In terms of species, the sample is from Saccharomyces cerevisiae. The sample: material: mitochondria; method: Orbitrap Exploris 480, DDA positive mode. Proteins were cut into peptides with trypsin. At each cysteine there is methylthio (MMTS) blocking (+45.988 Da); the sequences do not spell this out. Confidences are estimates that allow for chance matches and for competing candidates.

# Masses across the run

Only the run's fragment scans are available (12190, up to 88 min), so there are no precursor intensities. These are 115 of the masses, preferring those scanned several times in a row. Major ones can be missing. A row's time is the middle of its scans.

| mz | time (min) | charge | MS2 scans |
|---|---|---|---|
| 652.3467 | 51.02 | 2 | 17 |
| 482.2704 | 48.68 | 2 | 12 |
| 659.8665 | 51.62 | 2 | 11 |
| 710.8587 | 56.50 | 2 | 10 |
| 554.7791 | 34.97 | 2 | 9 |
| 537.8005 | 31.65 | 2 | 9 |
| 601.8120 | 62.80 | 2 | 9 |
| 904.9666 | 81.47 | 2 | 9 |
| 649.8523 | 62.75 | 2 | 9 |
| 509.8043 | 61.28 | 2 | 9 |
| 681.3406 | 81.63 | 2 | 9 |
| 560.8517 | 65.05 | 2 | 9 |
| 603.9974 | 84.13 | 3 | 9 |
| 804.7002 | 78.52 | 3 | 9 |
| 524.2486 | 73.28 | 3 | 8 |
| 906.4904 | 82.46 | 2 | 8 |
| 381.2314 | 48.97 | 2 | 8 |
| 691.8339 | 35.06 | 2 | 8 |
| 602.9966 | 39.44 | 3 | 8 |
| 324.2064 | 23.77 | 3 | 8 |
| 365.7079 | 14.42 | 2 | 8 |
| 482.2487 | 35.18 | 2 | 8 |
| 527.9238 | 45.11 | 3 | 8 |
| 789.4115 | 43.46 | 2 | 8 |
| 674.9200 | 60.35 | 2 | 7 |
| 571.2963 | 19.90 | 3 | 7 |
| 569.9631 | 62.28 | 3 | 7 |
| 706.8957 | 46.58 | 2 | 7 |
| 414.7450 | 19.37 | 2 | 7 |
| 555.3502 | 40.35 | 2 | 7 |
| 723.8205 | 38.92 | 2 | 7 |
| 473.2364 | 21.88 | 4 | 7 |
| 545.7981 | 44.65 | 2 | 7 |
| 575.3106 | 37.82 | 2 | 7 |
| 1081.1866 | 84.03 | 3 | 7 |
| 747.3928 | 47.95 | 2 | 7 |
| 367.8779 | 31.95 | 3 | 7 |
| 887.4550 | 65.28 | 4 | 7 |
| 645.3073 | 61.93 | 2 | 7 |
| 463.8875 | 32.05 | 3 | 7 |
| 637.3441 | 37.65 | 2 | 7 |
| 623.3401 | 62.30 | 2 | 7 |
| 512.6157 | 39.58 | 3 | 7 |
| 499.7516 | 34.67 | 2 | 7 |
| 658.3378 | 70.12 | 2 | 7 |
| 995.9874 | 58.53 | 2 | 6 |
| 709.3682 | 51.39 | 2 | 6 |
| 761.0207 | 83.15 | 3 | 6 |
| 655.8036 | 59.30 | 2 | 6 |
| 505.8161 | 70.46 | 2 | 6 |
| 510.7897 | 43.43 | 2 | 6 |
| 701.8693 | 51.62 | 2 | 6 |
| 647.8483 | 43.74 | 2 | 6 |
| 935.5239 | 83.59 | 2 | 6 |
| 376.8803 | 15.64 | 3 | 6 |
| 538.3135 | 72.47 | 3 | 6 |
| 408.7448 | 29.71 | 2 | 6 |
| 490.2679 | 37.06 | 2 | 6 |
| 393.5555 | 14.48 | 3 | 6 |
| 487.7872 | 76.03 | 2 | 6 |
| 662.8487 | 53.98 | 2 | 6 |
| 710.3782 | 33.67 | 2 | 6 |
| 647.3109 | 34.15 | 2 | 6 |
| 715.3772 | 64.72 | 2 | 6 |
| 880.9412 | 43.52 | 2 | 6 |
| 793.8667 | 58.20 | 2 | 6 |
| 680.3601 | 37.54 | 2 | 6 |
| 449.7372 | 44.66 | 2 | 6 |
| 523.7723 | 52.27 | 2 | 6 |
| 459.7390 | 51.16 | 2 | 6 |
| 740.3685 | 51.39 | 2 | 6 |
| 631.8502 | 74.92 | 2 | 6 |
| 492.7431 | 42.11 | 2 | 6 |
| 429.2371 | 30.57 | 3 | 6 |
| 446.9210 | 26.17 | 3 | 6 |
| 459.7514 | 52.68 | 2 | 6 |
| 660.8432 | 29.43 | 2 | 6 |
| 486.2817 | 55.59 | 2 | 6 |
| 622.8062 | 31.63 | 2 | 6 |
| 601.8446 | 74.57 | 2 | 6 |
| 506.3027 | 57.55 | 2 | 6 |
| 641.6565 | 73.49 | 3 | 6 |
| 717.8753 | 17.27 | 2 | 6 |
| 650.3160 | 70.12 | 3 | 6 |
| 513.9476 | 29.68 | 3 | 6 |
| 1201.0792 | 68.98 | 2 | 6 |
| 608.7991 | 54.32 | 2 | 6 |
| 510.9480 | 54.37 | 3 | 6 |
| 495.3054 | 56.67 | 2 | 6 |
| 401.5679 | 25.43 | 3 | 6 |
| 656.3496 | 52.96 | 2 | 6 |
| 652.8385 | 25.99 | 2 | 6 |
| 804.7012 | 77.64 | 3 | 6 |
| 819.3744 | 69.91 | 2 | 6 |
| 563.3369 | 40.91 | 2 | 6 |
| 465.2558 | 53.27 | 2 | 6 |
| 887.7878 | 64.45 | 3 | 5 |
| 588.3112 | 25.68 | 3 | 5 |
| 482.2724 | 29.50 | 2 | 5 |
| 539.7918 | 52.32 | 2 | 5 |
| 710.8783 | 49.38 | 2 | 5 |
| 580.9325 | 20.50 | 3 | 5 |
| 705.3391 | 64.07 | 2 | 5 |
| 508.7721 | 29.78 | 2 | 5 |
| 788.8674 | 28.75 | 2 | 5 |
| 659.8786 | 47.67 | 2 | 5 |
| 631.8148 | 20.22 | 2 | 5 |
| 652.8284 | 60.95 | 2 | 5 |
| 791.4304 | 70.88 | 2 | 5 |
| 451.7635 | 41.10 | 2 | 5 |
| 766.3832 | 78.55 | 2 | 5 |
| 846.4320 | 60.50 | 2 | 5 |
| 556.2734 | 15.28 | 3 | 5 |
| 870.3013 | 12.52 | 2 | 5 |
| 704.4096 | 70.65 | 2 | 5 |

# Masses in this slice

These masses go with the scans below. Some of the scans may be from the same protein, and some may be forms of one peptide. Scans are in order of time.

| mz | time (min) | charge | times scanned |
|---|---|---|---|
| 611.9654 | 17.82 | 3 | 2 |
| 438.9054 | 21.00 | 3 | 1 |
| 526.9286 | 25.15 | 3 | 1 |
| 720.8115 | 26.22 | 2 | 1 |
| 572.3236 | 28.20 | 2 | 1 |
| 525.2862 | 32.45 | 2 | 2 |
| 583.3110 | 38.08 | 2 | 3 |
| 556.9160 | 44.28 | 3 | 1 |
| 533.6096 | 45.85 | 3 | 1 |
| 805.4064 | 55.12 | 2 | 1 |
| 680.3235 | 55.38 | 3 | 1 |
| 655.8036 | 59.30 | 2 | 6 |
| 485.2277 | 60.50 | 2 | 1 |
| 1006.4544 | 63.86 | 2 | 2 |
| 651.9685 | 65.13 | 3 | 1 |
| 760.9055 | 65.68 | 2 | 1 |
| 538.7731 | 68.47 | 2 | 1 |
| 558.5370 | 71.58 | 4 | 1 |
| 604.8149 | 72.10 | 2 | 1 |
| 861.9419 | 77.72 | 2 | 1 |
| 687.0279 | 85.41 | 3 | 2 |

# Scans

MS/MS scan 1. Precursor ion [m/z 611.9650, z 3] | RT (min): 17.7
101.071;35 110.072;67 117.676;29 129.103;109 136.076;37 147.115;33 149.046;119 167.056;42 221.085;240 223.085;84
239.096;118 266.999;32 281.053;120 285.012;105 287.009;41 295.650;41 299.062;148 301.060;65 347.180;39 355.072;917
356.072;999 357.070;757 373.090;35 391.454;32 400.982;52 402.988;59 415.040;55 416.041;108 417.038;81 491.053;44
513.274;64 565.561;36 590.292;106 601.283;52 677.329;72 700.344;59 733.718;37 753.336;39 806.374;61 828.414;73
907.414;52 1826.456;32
Interpretation: KEEDVVQVTESPSSGSR (90%)
Annotation:
y6: 590.29
b7: 828.41
y7: 677.33
y8: 806.37
b6: 700.34
b5: 601.28
y9: 907.41
y6 2+: 295.65
Imm-Q: 101.07

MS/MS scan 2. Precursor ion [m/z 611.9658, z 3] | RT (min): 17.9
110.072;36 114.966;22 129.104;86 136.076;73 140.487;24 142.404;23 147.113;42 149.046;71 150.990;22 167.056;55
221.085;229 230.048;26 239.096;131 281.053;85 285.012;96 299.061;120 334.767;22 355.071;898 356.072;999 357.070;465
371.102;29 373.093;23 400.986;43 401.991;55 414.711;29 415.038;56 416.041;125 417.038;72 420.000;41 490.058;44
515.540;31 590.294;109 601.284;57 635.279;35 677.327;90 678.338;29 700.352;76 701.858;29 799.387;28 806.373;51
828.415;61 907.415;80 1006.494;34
Same precursor as scan 1 and at about the same time. The peaks in common include that scan's b5, b6, b7, y6, y7, y8 and y9.
Interpretation: KEEDVVQVTESPSSGSR (90%)
Annotation:
y6: 590.29
y7: 677.33
y9: 907.42
b6: 700.35
b7: 828.42
b5: 601.28
y8: 806.37
y10: 1006.49
b7 2+: 414.71

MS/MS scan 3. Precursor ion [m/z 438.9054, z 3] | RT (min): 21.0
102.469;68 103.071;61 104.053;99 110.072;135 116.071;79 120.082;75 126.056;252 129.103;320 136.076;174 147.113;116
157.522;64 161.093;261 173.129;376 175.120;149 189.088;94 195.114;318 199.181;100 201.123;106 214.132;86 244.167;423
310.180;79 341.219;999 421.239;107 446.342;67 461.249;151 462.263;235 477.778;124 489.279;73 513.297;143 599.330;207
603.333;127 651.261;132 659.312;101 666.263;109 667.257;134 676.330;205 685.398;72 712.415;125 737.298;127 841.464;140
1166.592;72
Interpretation: TSTALELHSTVR (99%)
Annotation:
a2: 161.09
y4: 462.26
y5: 599.33
y1: 175.12
y9 2+: 513.30
y7: 841.46
Imm-H: 110.07
y6: 712.42
y8 2+: 477.78
y7 2+: 421.24
b2: 189.09

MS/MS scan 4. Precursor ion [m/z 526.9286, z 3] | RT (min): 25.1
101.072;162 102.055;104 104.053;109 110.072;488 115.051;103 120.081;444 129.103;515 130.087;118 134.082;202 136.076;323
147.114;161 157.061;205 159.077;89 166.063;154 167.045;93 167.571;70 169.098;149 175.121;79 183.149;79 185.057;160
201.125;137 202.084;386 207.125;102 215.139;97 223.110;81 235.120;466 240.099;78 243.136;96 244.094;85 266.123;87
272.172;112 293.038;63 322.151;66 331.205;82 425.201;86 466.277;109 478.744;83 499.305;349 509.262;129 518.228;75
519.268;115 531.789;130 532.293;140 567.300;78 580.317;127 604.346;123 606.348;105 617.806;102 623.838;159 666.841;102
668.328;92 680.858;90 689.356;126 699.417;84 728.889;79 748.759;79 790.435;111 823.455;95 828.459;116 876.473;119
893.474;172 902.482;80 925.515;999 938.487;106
Interpretation: SNMSPHPESLPINR (99%)
Annotation:
y8: 925.52
Imm-H: 110.07
b2: 202.08
y4: 499.31
b2-NH3: 185.06
y11 2+: 623.84
y9 2+ M+1: 532.29
y9 2+: 531.79
y10 2+: 580.32
y12 2+: 689.36
y7: 828.46
Imm-M: 104.05
Imm-E: 102.06
y6: 699.42
y1: 175.12
internal-SPH: 322.15

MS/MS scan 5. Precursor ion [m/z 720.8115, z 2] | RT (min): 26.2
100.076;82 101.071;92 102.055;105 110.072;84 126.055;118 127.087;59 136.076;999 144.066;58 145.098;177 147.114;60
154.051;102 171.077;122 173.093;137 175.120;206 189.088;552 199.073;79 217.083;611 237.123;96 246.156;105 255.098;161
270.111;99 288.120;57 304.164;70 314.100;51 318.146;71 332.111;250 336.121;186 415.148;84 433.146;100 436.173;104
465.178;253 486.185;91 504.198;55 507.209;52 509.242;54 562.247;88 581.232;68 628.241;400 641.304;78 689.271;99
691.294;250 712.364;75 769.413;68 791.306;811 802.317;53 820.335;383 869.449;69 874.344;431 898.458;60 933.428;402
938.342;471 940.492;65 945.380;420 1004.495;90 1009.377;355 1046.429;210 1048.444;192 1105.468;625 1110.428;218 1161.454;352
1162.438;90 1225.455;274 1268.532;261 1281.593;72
Interpretation: ATYGDLEEEEER (99%)
Annotation:
Imm-Y: 136.08
y9: 1105.47
y7: 933.43
y6: 820.34
y10: 1268.53
y5: 691.29
y1: 175.12
y8: 1048.44
internal-YGD: 336.12
a2: 145.10
b2: 173.09
Imm-E: 102.06
y4: 562.25
b3-H2O: 318.15
y2: 304.16
y6-H2O: 802.32

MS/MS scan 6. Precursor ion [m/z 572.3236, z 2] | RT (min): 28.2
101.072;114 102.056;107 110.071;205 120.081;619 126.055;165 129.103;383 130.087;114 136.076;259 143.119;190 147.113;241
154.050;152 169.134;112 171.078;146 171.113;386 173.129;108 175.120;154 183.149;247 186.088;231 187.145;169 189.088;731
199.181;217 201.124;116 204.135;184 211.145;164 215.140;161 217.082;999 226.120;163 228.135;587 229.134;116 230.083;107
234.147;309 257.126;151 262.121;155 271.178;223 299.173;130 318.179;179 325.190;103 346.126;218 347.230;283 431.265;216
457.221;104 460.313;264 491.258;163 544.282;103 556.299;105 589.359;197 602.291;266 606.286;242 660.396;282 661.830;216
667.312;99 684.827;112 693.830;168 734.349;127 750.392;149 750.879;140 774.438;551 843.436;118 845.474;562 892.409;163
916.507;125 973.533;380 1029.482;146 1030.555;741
Interpretation: LGGAANAEILSK (99%)
Annotation:
y11: 1030.56
b3: 228.14
y8: 845.47
y7: 774.44
b2: 171.11
y1-H2O: 129.10
y10: 973.53
y2: 234.15
y3: 347.23
y6: 660.40
y4: 460.31
y1: 147.11
internal-GGA: 186.09
a4: 271.18
y5: 589.36
a2: 143.12
internal-AAN: 257.13
b4: 299.17
y9: 916.51
y1-NH3: 130.09
Imm-E: 102.06
b8-NH3: 667.31

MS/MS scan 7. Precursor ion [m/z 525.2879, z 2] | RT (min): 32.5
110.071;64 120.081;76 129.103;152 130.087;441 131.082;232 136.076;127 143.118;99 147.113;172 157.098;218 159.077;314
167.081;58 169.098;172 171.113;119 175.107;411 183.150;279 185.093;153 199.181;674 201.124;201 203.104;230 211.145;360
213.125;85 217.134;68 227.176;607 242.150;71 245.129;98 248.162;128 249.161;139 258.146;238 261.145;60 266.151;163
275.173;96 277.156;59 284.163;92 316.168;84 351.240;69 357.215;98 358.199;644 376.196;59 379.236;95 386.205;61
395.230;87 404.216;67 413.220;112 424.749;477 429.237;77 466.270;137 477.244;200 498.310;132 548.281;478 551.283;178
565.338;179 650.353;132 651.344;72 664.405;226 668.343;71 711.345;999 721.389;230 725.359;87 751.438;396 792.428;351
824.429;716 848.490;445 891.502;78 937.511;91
Interpretation: SAVAAVFEQK (90%)
Annotation:
y1-NH3: 130.09
y7: 792.43
b2: 159.08
b3: 258.15
a2: 131.08
y6: 721.39
y4: 551.28
y1: 147.11
y1-H2O: 129.10
y5: 650.35
y2: 275.17
y8: 891.50
Imm-F: 120.08
y3: 404.22
y3-H2O: 386.21

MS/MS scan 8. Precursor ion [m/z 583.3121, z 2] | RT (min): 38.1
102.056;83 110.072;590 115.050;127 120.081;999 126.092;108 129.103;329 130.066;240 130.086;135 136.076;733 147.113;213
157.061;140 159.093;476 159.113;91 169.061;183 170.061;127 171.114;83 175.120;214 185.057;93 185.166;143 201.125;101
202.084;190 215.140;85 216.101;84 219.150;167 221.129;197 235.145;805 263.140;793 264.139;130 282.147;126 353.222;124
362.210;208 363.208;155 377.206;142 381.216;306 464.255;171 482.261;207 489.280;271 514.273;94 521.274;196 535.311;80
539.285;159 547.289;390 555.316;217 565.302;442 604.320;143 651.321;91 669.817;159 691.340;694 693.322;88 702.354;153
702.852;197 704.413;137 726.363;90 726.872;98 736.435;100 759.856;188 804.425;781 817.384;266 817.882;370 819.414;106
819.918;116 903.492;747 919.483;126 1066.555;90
Interpretation: VYVISDSLNR (99%)
Annotation:
a2: 235.15
b2: 263.14
y7: 804.43
y8: 903.49
Imm-Y: 136.08
y6: 691.34
y4: 489.28
y1: 175.12
b3: 362.21
y9: 1066.56

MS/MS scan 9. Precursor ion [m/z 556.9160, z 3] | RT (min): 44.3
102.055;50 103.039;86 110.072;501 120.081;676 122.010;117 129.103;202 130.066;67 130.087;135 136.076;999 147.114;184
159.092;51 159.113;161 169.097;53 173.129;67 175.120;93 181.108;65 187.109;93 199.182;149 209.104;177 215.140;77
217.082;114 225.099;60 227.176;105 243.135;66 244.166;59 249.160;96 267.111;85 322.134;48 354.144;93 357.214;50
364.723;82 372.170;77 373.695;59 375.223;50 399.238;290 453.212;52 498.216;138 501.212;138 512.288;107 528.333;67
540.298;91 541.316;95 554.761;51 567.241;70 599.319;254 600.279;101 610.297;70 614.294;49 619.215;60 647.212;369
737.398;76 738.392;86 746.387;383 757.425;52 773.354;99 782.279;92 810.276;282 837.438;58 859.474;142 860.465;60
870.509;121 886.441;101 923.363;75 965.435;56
Interpretation: HAMTGCYLFSHEVK (99%)
Annotation:
Imm-Y: 136.08
Imm-F: 120.08
Imm-H: 110.07
y6: 746.39
b6: 647.21
b7: 810.28
y5: 599.32
y1-H2O: 129.10
y1: 147.11
b2: 209.10
y7: 859.47
b5: 498.22
internal-FSHE: 501.21
y1-NH3: 130.09
y4: 512.29
internal-SHE: 354.14
a7: 782.28
internal-HE: 267.11
internal-FSH: 372.17
b8: 923.36
a2: 181.11
internal-SH: 225.10
a6: 619.22
y6 2+: 373.70
internal-SHEV: 453.21
y3: 375.22
y3-H2O: 357.21
Imm-E: 102.06
b3-H2O: 322.13

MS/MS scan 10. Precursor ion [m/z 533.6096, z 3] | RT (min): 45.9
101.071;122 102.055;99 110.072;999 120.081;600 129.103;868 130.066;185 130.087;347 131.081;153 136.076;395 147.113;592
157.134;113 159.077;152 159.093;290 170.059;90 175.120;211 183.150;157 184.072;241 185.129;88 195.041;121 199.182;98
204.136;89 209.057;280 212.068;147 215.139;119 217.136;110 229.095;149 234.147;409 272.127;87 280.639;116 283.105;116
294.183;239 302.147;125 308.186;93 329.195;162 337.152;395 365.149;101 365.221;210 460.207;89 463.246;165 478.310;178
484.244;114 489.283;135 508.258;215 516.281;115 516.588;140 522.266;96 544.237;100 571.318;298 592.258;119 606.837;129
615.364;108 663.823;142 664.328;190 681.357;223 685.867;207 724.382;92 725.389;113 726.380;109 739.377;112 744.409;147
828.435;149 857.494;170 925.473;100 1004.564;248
Interpretation: NNGTAHFLEHLAFK (99%)
Annotation:
Imm-H: 110.07
y1-H2O: 129.10
Imm-F: 120.08
y1: 147.11
y1-NH3: 130.09
y9 2+: 571.32
y8: 1004.56
y2: 294.18
y3: 365.22
y12 2+: 685.87
y4: 478.31
y7: 857.49
b2: 229.10
y6: 744.41
b2-NH3: 212.07
y10 2+: 606.84
y5: 615.36
Imm-E: 102.06
y5 2+: 308.19

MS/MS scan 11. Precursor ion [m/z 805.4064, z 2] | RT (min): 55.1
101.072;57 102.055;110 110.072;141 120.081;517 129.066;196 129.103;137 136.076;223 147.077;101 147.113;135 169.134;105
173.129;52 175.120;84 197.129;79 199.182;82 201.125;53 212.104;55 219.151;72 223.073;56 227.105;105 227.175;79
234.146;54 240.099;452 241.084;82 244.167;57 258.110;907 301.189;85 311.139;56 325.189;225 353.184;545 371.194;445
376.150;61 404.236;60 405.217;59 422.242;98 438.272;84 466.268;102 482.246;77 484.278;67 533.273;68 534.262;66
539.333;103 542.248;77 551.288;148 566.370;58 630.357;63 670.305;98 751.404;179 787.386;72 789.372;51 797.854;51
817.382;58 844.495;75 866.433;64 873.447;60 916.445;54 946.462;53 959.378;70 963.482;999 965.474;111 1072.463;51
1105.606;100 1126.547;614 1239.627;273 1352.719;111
Interpretation: EQIIYPDSIEQFK (99%)
Annotation:
y8: 963.48
b2: 258.11
y9: 1126.55
b3-H2O: 353.18
Imm-F: 120.08
b2-H2O: 240.10
b3: 371.19
y10: 1239.63
Imm-Y: 136.08
y6: 751.40
y4: 551.29
y1-H2O: 129.10
y1: 147.11
y11: 1352.72
a1: 102.06
b4-H2O: 466.27
y3: 422.24
internal-PDSIEQ: 670.31
internal-II-CO: 199.18
b2-NH3: 241.08
internal-II: 227.18
y8 2+: 482.25
internal-PDSIE: 542.25
y4-H2O: 533.27
b4: 484.28
y4-NH3: 534.26
y7: 866.43
internal-YPD: 376.15
y3-NH3: 405.22
Imm-Q: 101.07
internal-SI: 201.13
b8: 946.46
internal-SI-CO: 173.13

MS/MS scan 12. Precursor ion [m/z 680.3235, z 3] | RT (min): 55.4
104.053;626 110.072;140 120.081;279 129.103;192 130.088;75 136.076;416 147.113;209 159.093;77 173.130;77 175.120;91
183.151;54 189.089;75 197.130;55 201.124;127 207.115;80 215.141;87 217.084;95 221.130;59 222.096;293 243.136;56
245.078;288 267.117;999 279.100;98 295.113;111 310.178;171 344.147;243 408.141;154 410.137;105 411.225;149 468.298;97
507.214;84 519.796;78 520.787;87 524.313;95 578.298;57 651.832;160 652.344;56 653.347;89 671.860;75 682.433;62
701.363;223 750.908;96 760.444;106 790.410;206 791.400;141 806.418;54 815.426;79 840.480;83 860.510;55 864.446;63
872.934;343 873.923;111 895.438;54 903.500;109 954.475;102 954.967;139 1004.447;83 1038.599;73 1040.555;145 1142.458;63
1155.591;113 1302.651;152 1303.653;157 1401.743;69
Interpretation: MYDEVVFDHLHEITYK (99%)
Annotation:
a2: 267.12
Imm-M: 104.05
Imm-Y: 136.08
y14 2+: 872.93
internal-DE: 245.08
Imm-F: 120.08
internal-DEV: 344.15
y11 2+: 701.36
y1: 147.11
y6: 790.41
y1-H2O: 129.10
y2: 310.18
y10 2+: 651.83
y10 M+1: 1303.65
internal-YDE: 408.14
y10: 1302.65
y3: 411.23
y8: 1040.56
Imm-H: 110.07
y9: 1155.59
b2: 295.11
y7: 903.50
b3: 410.14
y15 2+: 954.48
internal-YD: 279.10
y12 2+: 750.91
y4: 524.31
internal-DE-CO: 217.08
y5: 653.35
internal-IT: 215.14
y8 2+: 520.79
internal-YDEV: 507.21
y13 2+: 815.43
y1-NH3: 130.09
y11: 1401.74
y9 2+: 578.30
internal-EI: 243.14
internal-IT-H2O: 197.13
y13-H2O 2+: 806.42

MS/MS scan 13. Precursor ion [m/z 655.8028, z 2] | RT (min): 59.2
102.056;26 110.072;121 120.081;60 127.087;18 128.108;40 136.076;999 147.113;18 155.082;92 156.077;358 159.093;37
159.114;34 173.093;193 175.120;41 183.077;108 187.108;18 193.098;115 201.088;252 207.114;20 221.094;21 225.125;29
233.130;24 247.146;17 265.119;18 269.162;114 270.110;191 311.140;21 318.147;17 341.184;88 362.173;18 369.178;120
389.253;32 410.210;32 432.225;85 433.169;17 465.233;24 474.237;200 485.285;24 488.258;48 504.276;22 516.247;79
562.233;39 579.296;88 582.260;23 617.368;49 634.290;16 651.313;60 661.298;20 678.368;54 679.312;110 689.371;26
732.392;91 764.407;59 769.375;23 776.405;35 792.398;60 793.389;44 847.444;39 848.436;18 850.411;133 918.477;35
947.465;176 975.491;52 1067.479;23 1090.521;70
Interpretation: GYDGWDLDTLR (99%)
Annotation:
Imm-Y: 136.08
a2: 193.10
y6: 732.39
y9: 1090.52
y8: 975.49
y5: 617.37
y8 2+: 488.26
y1: 175.12
Imm-W: 159.09
y7: 918.48
y3: 389.25
y4: 504.28
b2: 221.09

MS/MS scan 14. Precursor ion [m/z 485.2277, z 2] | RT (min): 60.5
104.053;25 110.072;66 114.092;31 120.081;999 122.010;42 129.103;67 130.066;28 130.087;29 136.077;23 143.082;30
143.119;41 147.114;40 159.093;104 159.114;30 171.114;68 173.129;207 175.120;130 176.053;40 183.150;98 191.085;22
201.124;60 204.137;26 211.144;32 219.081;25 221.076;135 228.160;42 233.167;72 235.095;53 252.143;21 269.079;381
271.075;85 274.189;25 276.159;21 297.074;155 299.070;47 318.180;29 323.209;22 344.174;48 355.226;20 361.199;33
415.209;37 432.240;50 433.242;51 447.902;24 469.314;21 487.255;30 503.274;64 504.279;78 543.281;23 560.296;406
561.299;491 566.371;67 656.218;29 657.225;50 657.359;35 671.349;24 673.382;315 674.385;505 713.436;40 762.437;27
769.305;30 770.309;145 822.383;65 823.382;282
Interpretation: FCLGAAWR (99%)
Annotation:
Imm-F: 120.08
y5: 560.30
a2: 269.08
y6: 673.38
b2: 297.07
y1: 175.12
Imm-W: 159.09
internal-LG: 171.11
y7: 822.38
y4: 503.27
y3: 432.24
y2-NH3: 344.17
internal-LG-CO: 143.12
y3-NH3: 415.21
y2: 361.20
internal-AA: 143.08
y4 2+: 252.14

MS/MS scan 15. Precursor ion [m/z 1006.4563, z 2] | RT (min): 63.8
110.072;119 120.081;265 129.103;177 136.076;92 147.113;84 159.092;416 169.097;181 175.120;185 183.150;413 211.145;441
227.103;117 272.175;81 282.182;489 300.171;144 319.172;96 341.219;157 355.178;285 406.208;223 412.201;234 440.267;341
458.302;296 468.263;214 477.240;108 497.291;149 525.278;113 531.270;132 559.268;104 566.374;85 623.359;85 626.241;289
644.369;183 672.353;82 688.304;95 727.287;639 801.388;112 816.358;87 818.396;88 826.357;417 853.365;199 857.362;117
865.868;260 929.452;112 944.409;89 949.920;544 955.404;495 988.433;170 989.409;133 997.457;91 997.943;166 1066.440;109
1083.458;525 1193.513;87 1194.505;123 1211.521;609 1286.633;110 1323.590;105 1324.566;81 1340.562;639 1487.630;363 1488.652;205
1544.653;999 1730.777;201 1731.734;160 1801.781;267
Interpretation: LPAWGFEQQEVTCASSGR (99%)
Annotation:
y14: 1544.65
y7: 727.29
y12: 1340.56
y11: 1211.52
y17 2+: 949.92
y10: 1083.46
y9: 955.40
b3: 282.18
b2: 211.15
y8: 826.36
Imm-W: 159.09
a2: 183.15
y13: 1487.63
a4: 440.27
y6: 626.24
internal-PAW: 355.18
y16: 1801.78
Imm-F: 120.08
y15 2+: 865.87
internal-PAWG: 412.20
y4: 406.21
b4: 468.26
y1: 175.12
internal-PA: 169.10
precursor-NH3 2+: 997.94
a5: 497.29
y11-NH3: 1194.51
y15-NH3 2+: 857.36
b5: 525.28
b7: 801.39
b8: 929.45
y10-NH3: 1066.44
y5: 477.24
internal-PAWGF: 559.27
y3: 319.17
precursor-H2O 2+: 997.46
y11-H2O: 1193.51
b6: 672.35

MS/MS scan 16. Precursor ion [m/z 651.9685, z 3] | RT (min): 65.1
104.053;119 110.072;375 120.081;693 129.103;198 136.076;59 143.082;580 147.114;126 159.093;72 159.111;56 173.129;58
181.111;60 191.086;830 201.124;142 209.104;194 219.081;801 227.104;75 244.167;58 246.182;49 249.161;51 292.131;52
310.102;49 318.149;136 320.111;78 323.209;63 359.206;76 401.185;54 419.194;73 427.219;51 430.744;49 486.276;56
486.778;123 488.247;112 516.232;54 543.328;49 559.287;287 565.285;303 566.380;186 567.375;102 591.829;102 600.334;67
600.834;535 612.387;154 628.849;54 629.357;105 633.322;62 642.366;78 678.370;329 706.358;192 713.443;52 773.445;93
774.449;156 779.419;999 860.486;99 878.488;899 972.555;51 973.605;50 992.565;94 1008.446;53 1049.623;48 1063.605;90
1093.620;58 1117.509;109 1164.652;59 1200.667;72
Interpretation: SGFAFGHELGNMFAESPR (90%)
Annotation:
Imm-F: 120.08
Imm-H: 110.07
y5: 559.29
y6: 706.36
Imm-M: 104.05
y4: 488.25
b11: 1117.51
y3: 359.21
y7 2+: 419.19
y9: 1008.45
b3: 292.13

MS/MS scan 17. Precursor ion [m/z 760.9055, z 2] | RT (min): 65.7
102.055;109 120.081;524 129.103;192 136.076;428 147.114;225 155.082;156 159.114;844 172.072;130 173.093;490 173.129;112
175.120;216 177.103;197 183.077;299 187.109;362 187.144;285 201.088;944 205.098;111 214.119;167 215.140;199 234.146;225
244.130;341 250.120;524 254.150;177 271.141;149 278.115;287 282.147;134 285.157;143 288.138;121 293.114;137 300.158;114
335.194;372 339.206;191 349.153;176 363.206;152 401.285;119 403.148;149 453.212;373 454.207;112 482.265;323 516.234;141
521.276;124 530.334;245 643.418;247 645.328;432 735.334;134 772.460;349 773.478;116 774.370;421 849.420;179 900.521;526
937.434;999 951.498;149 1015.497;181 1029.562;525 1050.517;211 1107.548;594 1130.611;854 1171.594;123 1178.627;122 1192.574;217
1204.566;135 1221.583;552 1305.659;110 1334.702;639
Interpretation: SVGFTEQEIELLR (90%)
Annotation:
y9: 1130.61
a2: 159.11
y11: 1334.70
y7: 900.52
y8: 1029.56
Imm-F: 120.08
b2: 187.11
y6: 772.46
b3: 244.13
y5: 643.42
y4: 530.33
y1: 175.12
y3: 401.29
Imm-E: 102.06
Likely also present: EAVNGLYEYFTSK (2+, m/z 760.86): y1 147.11, b2 201.09, y2 234.15, b3 300.16, y3 335.19, y4 482.27, y5 645.33, y6 774.37, y7 937.43, y8 1050.52, y9 1107.55, y10 1221.58

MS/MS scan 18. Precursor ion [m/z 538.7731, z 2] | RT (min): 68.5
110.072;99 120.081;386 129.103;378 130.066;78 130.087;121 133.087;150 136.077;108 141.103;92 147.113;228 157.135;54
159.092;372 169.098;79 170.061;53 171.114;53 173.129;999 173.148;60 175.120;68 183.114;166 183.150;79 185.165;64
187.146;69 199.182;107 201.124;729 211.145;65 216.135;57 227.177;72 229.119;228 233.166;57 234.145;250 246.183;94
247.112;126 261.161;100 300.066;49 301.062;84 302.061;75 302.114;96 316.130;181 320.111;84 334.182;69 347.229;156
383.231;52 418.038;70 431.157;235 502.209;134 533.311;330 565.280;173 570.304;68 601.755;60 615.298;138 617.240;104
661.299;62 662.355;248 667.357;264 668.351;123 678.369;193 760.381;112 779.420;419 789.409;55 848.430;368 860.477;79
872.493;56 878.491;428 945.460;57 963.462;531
Interpretation: IDWEWLSK (99%)
Annotation:
a2: 201.12
y7: 963.46
y1-H2O: 129.10
Imm-W: 159.09
y6: 848.43
y4: 533.31
y2: 234.15
y5: 662.36
internal-DWE: 431.16
y1: 147.11
b2: 229.12
y3: 347.23
internal-WEWL: 615.30
internal-WEW: 502.21
y1-NH3: 130.09
internal-DWEW: 617.24
y2-H2O: 216.14
y7-H2O: 945.46

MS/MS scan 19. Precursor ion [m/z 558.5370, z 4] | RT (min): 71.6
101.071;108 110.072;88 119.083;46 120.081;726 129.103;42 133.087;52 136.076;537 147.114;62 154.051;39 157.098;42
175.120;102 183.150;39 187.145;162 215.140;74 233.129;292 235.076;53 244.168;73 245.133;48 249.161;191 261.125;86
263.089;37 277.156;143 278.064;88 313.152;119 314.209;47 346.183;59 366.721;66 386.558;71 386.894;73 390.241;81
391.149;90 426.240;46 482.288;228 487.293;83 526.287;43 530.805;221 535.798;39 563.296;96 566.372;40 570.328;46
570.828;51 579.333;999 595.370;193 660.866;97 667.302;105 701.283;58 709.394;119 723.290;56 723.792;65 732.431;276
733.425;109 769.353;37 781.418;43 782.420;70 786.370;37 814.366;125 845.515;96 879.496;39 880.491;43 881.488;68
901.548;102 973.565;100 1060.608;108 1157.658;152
Interpretation: YILCQFPYPSGALHIGHLR (99%)
Annotation:
y11 2+: 579.33
Imm-F: 120.08
Imm-Y: 136.08
internal-PY-CO: 233.13
y6: 732.43
y4: 482.29
y10 2+: 530.81
y5: 595.37
a2: 249.16
y11: 1157.66
b2: 277.16
b6: 814.37
y13 2+: 709.39
internal-PSGA: 313.15
Imm-Q: 101.07
y10: 1060.61
b5: 667.30
y1: 175.12
y9: 973.57
y12 2+: 660.87
y7: 845.52
internal-PSGALH: 563.30
internal-LCQ: 391.15
internal-CQ: 278.06
Imm-H: 110.07
internal-PY: 261.13
y9 2+: 487.29
b3: 390.24
y11 3+ M+1: 386.89
y11 3+: 386.56
y6 2+: 366.72
y11-NH3 2+: 570.83
internal-PSGAL: 426.24
y11-H2O 2+: 570.33
internal-LC: 263.09
a6: 786.37

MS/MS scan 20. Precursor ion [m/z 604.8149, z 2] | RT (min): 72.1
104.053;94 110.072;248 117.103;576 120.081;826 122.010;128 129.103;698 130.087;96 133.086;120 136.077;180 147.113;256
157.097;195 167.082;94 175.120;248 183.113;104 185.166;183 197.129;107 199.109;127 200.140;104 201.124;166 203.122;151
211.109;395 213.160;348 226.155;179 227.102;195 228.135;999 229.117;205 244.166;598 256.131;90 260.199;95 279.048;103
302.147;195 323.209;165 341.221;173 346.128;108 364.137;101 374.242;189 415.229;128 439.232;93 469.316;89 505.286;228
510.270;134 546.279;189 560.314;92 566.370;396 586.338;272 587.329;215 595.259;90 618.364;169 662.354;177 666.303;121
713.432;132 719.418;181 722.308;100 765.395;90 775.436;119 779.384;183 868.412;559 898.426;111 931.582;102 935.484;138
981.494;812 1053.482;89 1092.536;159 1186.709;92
Interpretation: VQLCTLMNIK (99%)
Annotation:
b2: 228.14
y8: 981.49
y1-H2O: 129.10
y7: 868.41
b2-NH3: 211.11
y1: 147.11
y4: 505.29
y3: 374.24
y9-H2O 2+: 546.28
y6: 719.42
b3: 341.22
y5: 618.36
b3-H2O: 323.21
y9-NH3: 1092.54
internal-LCT-H2O: 346.13
a2: 200.14
internal-LCT: 364.14
y1-NH3: 130.09
y2: 260.20
Imm-M: 104.05

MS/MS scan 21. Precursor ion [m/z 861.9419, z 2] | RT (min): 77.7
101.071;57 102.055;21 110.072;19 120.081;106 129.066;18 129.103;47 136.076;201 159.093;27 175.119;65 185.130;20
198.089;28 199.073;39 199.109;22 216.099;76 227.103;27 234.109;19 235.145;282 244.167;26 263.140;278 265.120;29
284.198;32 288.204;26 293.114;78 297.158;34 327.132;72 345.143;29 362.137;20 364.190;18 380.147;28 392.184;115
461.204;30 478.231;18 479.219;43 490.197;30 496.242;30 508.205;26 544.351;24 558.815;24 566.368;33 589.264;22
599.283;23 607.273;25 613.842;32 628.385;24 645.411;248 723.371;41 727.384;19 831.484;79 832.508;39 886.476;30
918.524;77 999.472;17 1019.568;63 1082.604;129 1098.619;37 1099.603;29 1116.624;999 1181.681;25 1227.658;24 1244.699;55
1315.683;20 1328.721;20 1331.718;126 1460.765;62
Interpretation: VYESQPTSWPFLLR (99%)
Annotation:
y9: 1116.62
a2: 235.15
b2: 263.14
y5: 645.41
Imm-Y: 136.08
y11: 1331.72
b3: 392.18
Imm-F: 120.08
y6: 831.48
internal-YE: 293.11
y7: 918.52
internal-SQ: 216.10
internal-ESQ-H2O: 327.13
y1: 175.12
y8: 1019.57
y12: 1460.77
Imm-Q: 101.07
b4: 479.22
y9-H2O: 1098.62
y10-H2O 2+: 613.84
b4-H2O: 461.20
y9-NH3: 1099.60
internal-ESQ: 345.14
internal-YE-CO: 265.12
internal-YES: 380.15
internal-SQ-H2O: 198.09
Imm-W: 159.09
y2: 288.20
internal-YESQ: 508.21
b5: 607.27
y5-NH3: 628.39
y10-NH3: 1227.66
y9 2+: 558.82
b5-H2O: 589.26
internal-PT: 199.11
Imm-E: 102.06
internal-YES-H2O: 362.14
a3: 364.19

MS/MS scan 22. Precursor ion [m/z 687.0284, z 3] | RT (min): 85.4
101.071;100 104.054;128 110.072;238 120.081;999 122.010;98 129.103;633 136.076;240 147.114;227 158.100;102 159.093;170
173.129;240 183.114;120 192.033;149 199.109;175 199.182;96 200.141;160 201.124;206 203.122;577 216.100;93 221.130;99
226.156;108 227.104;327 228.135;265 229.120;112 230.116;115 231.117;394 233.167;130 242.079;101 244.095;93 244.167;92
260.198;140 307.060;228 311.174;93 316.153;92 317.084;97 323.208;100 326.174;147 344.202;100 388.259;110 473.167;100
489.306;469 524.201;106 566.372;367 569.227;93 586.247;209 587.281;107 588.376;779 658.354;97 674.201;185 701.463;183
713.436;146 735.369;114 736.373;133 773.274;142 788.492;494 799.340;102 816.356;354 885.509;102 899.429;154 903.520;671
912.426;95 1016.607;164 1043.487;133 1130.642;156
Interpretation: MVLNENDLNLDSIVTQLK (99%)
Annotation:
y5: 588.38
y8: 903.52
y1-H2O: 129.10
a2: 203.12
y7: 788.49
y4: 489.31
b2: 231.12
b7: 816.36
internal-LN: 228.14
internal-SI-CO: 173.13
y1: 147.11
internal-SI: 201.12
y6: 701.46
y9: 1016.61
internal-LN-CO: 200.14
y10: 1130.64
y2: 260.20
b9: 1043.49
Imm-M: 104.05
internal-SI-H2O: 183.11
internal-TQ: 230.12
internal-DL: 229.12
y3: 388.26
y8-H2O: 885.51
b7-NH3: 799.34
internal-NEND: 473.17
b3: 344.20
Imm-Q: 101.07
b8-NH3: 912.43
internal-NE-CO: 216.10
internal-NE: 244.10
internal-LDS: 316.15

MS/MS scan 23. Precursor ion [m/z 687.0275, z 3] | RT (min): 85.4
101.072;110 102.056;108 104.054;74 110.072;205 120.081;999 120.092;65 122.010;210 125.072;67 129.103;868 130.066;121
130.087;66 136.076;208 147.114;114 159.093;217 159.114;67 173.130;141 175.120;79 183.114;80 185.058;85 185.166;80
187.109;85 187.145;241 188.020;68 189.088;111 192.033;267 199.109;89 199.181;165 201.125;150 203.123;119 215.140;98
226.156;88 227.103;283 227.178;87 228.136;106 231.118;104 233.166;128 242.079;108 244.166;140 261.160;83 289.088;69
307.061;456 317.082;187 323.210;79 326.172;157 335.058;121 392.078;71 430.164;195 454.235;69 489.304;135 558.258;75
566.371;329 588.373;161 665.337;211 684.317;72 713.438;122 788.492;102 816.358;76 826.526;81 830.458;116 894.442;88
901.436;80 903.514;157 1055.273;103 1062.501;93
The same precursor as scan 22 and at about the same time. The peaks in common include scan 22's b2, b7, y1, y4, y5, y7 and y8.
Interpretation: MVLNENDLNLDSIVTQLK (90%)
Annotation:
y1-H2O: 129.10
y5: 588.37
y8: 903.51
y4: 489.30
a2: 203.12
y1: 147.11
Imm-Q: 101.07
Imm-E: 102.06
b2: 231.12
y7: 788.49
b7: 816.36
Imm-M: 104.05
y1-NH3: 130.09

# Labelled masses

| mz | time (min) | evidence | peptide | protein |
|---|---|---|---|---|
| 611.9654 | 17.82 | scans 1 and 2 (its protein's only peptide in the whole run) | KEEDVVQVTESPSSGSR | PUT4 (rests on one peptide) |
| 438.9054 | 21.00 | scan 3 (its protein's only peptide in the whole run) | TSTALELHSTVR | MSH1 (rests on one peptide) |
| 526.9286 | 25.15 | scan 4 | SNMSPHPESLPINR | BIO2 |
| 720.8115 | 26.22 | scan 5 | ATYGDLEEEEER | DSC3 |
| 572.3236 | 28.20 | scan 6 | LGGAANAEILSK | POX1 |
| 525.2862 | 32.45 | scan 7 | SAVAAVFEQK | CDC19 |
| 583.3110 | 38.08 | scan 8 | VYVISDSLNR | NAM2 |
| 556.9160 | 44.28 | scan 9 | HAMTGCYLFSHEVK | PMT1 |
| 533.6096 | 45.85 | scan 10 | NNGTAHFLEHLAFK | MAS1 |
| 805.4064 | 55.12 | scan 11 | EQIIYPDSIEQFK | PXA2 |
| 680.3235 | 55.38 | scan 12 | MYDEVVFDHLHEITYK | MAS1 |
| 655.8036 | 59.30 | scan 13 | GYDGWDLDTLR | YGL185C |
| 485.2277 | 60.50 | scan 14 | FCLGAAWR | BIO2 |
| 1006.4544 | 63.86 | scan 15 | LPAWGFEQQEVTCASSGR | PMT1 |
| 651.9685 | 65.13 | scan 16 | SGFAFGHELGNMFAESPR | YGL185C |
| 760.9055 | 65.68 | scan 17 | SVGFTEQEIELLR | DSC3 |
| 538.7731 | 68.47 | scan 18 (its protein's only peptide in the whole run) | IDWEWLSK | YBR056W (rests on one peptide) |
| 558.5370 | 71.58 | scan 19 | YILCQFPYPSGALHIGHLR | NAM2 |
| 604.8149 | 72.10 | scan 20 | VQLCTLMNIK | BIO2 |
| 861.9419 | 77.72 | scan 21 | VYESQPTSWPFLLR | PMT1 |
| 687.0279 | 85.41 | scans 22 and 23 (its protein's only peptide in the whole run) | MVLNENDLNLDSIVTQLK | PEX3 (rests on one peptide) |

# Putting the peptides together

- Scans 4, 14 and 20: 3 peptides of Biotin synthase, mitochondrial (BIO2, P32451). These scans cover residues 86-95, 142-149 and 258-271 of its 375 residues.
- Scans 5 and 17: 2 peptides of DSC E3 ubiquitin ligase complex subunit 3 (DSC3, Q12015). These scans cover residues 160-172 and 177-188 of its 292 residues.
- Scans 8 and 19: 2 peptides of Leucine--tRNA ligase, mitochondrial (NAM2, P11325). These scans cover residues 50-78 of its 894 residues.
- Scans 9, 15 and 21: 3 peptides of Dolichyl-phosphate-mannose--protein mannosyltransferase 1 (PMT1, P33775). These scans cover residues 472-503 and 556-569 of its 817 residues.
- Scans 10 and 12: 2 peptides of Mitochondrial-processing peptidase subunit beta (MAS1, P10507). These scans cover residues 65-78 and 157-172 of its 462 residues.
- Scans 13 and 16: 2 peptides of Putative 2-hydroxyacid dehydrogenase YGL185C (YGL185C, P53100). These scans cover residues 100-110 and 179-196 of its 379 residues.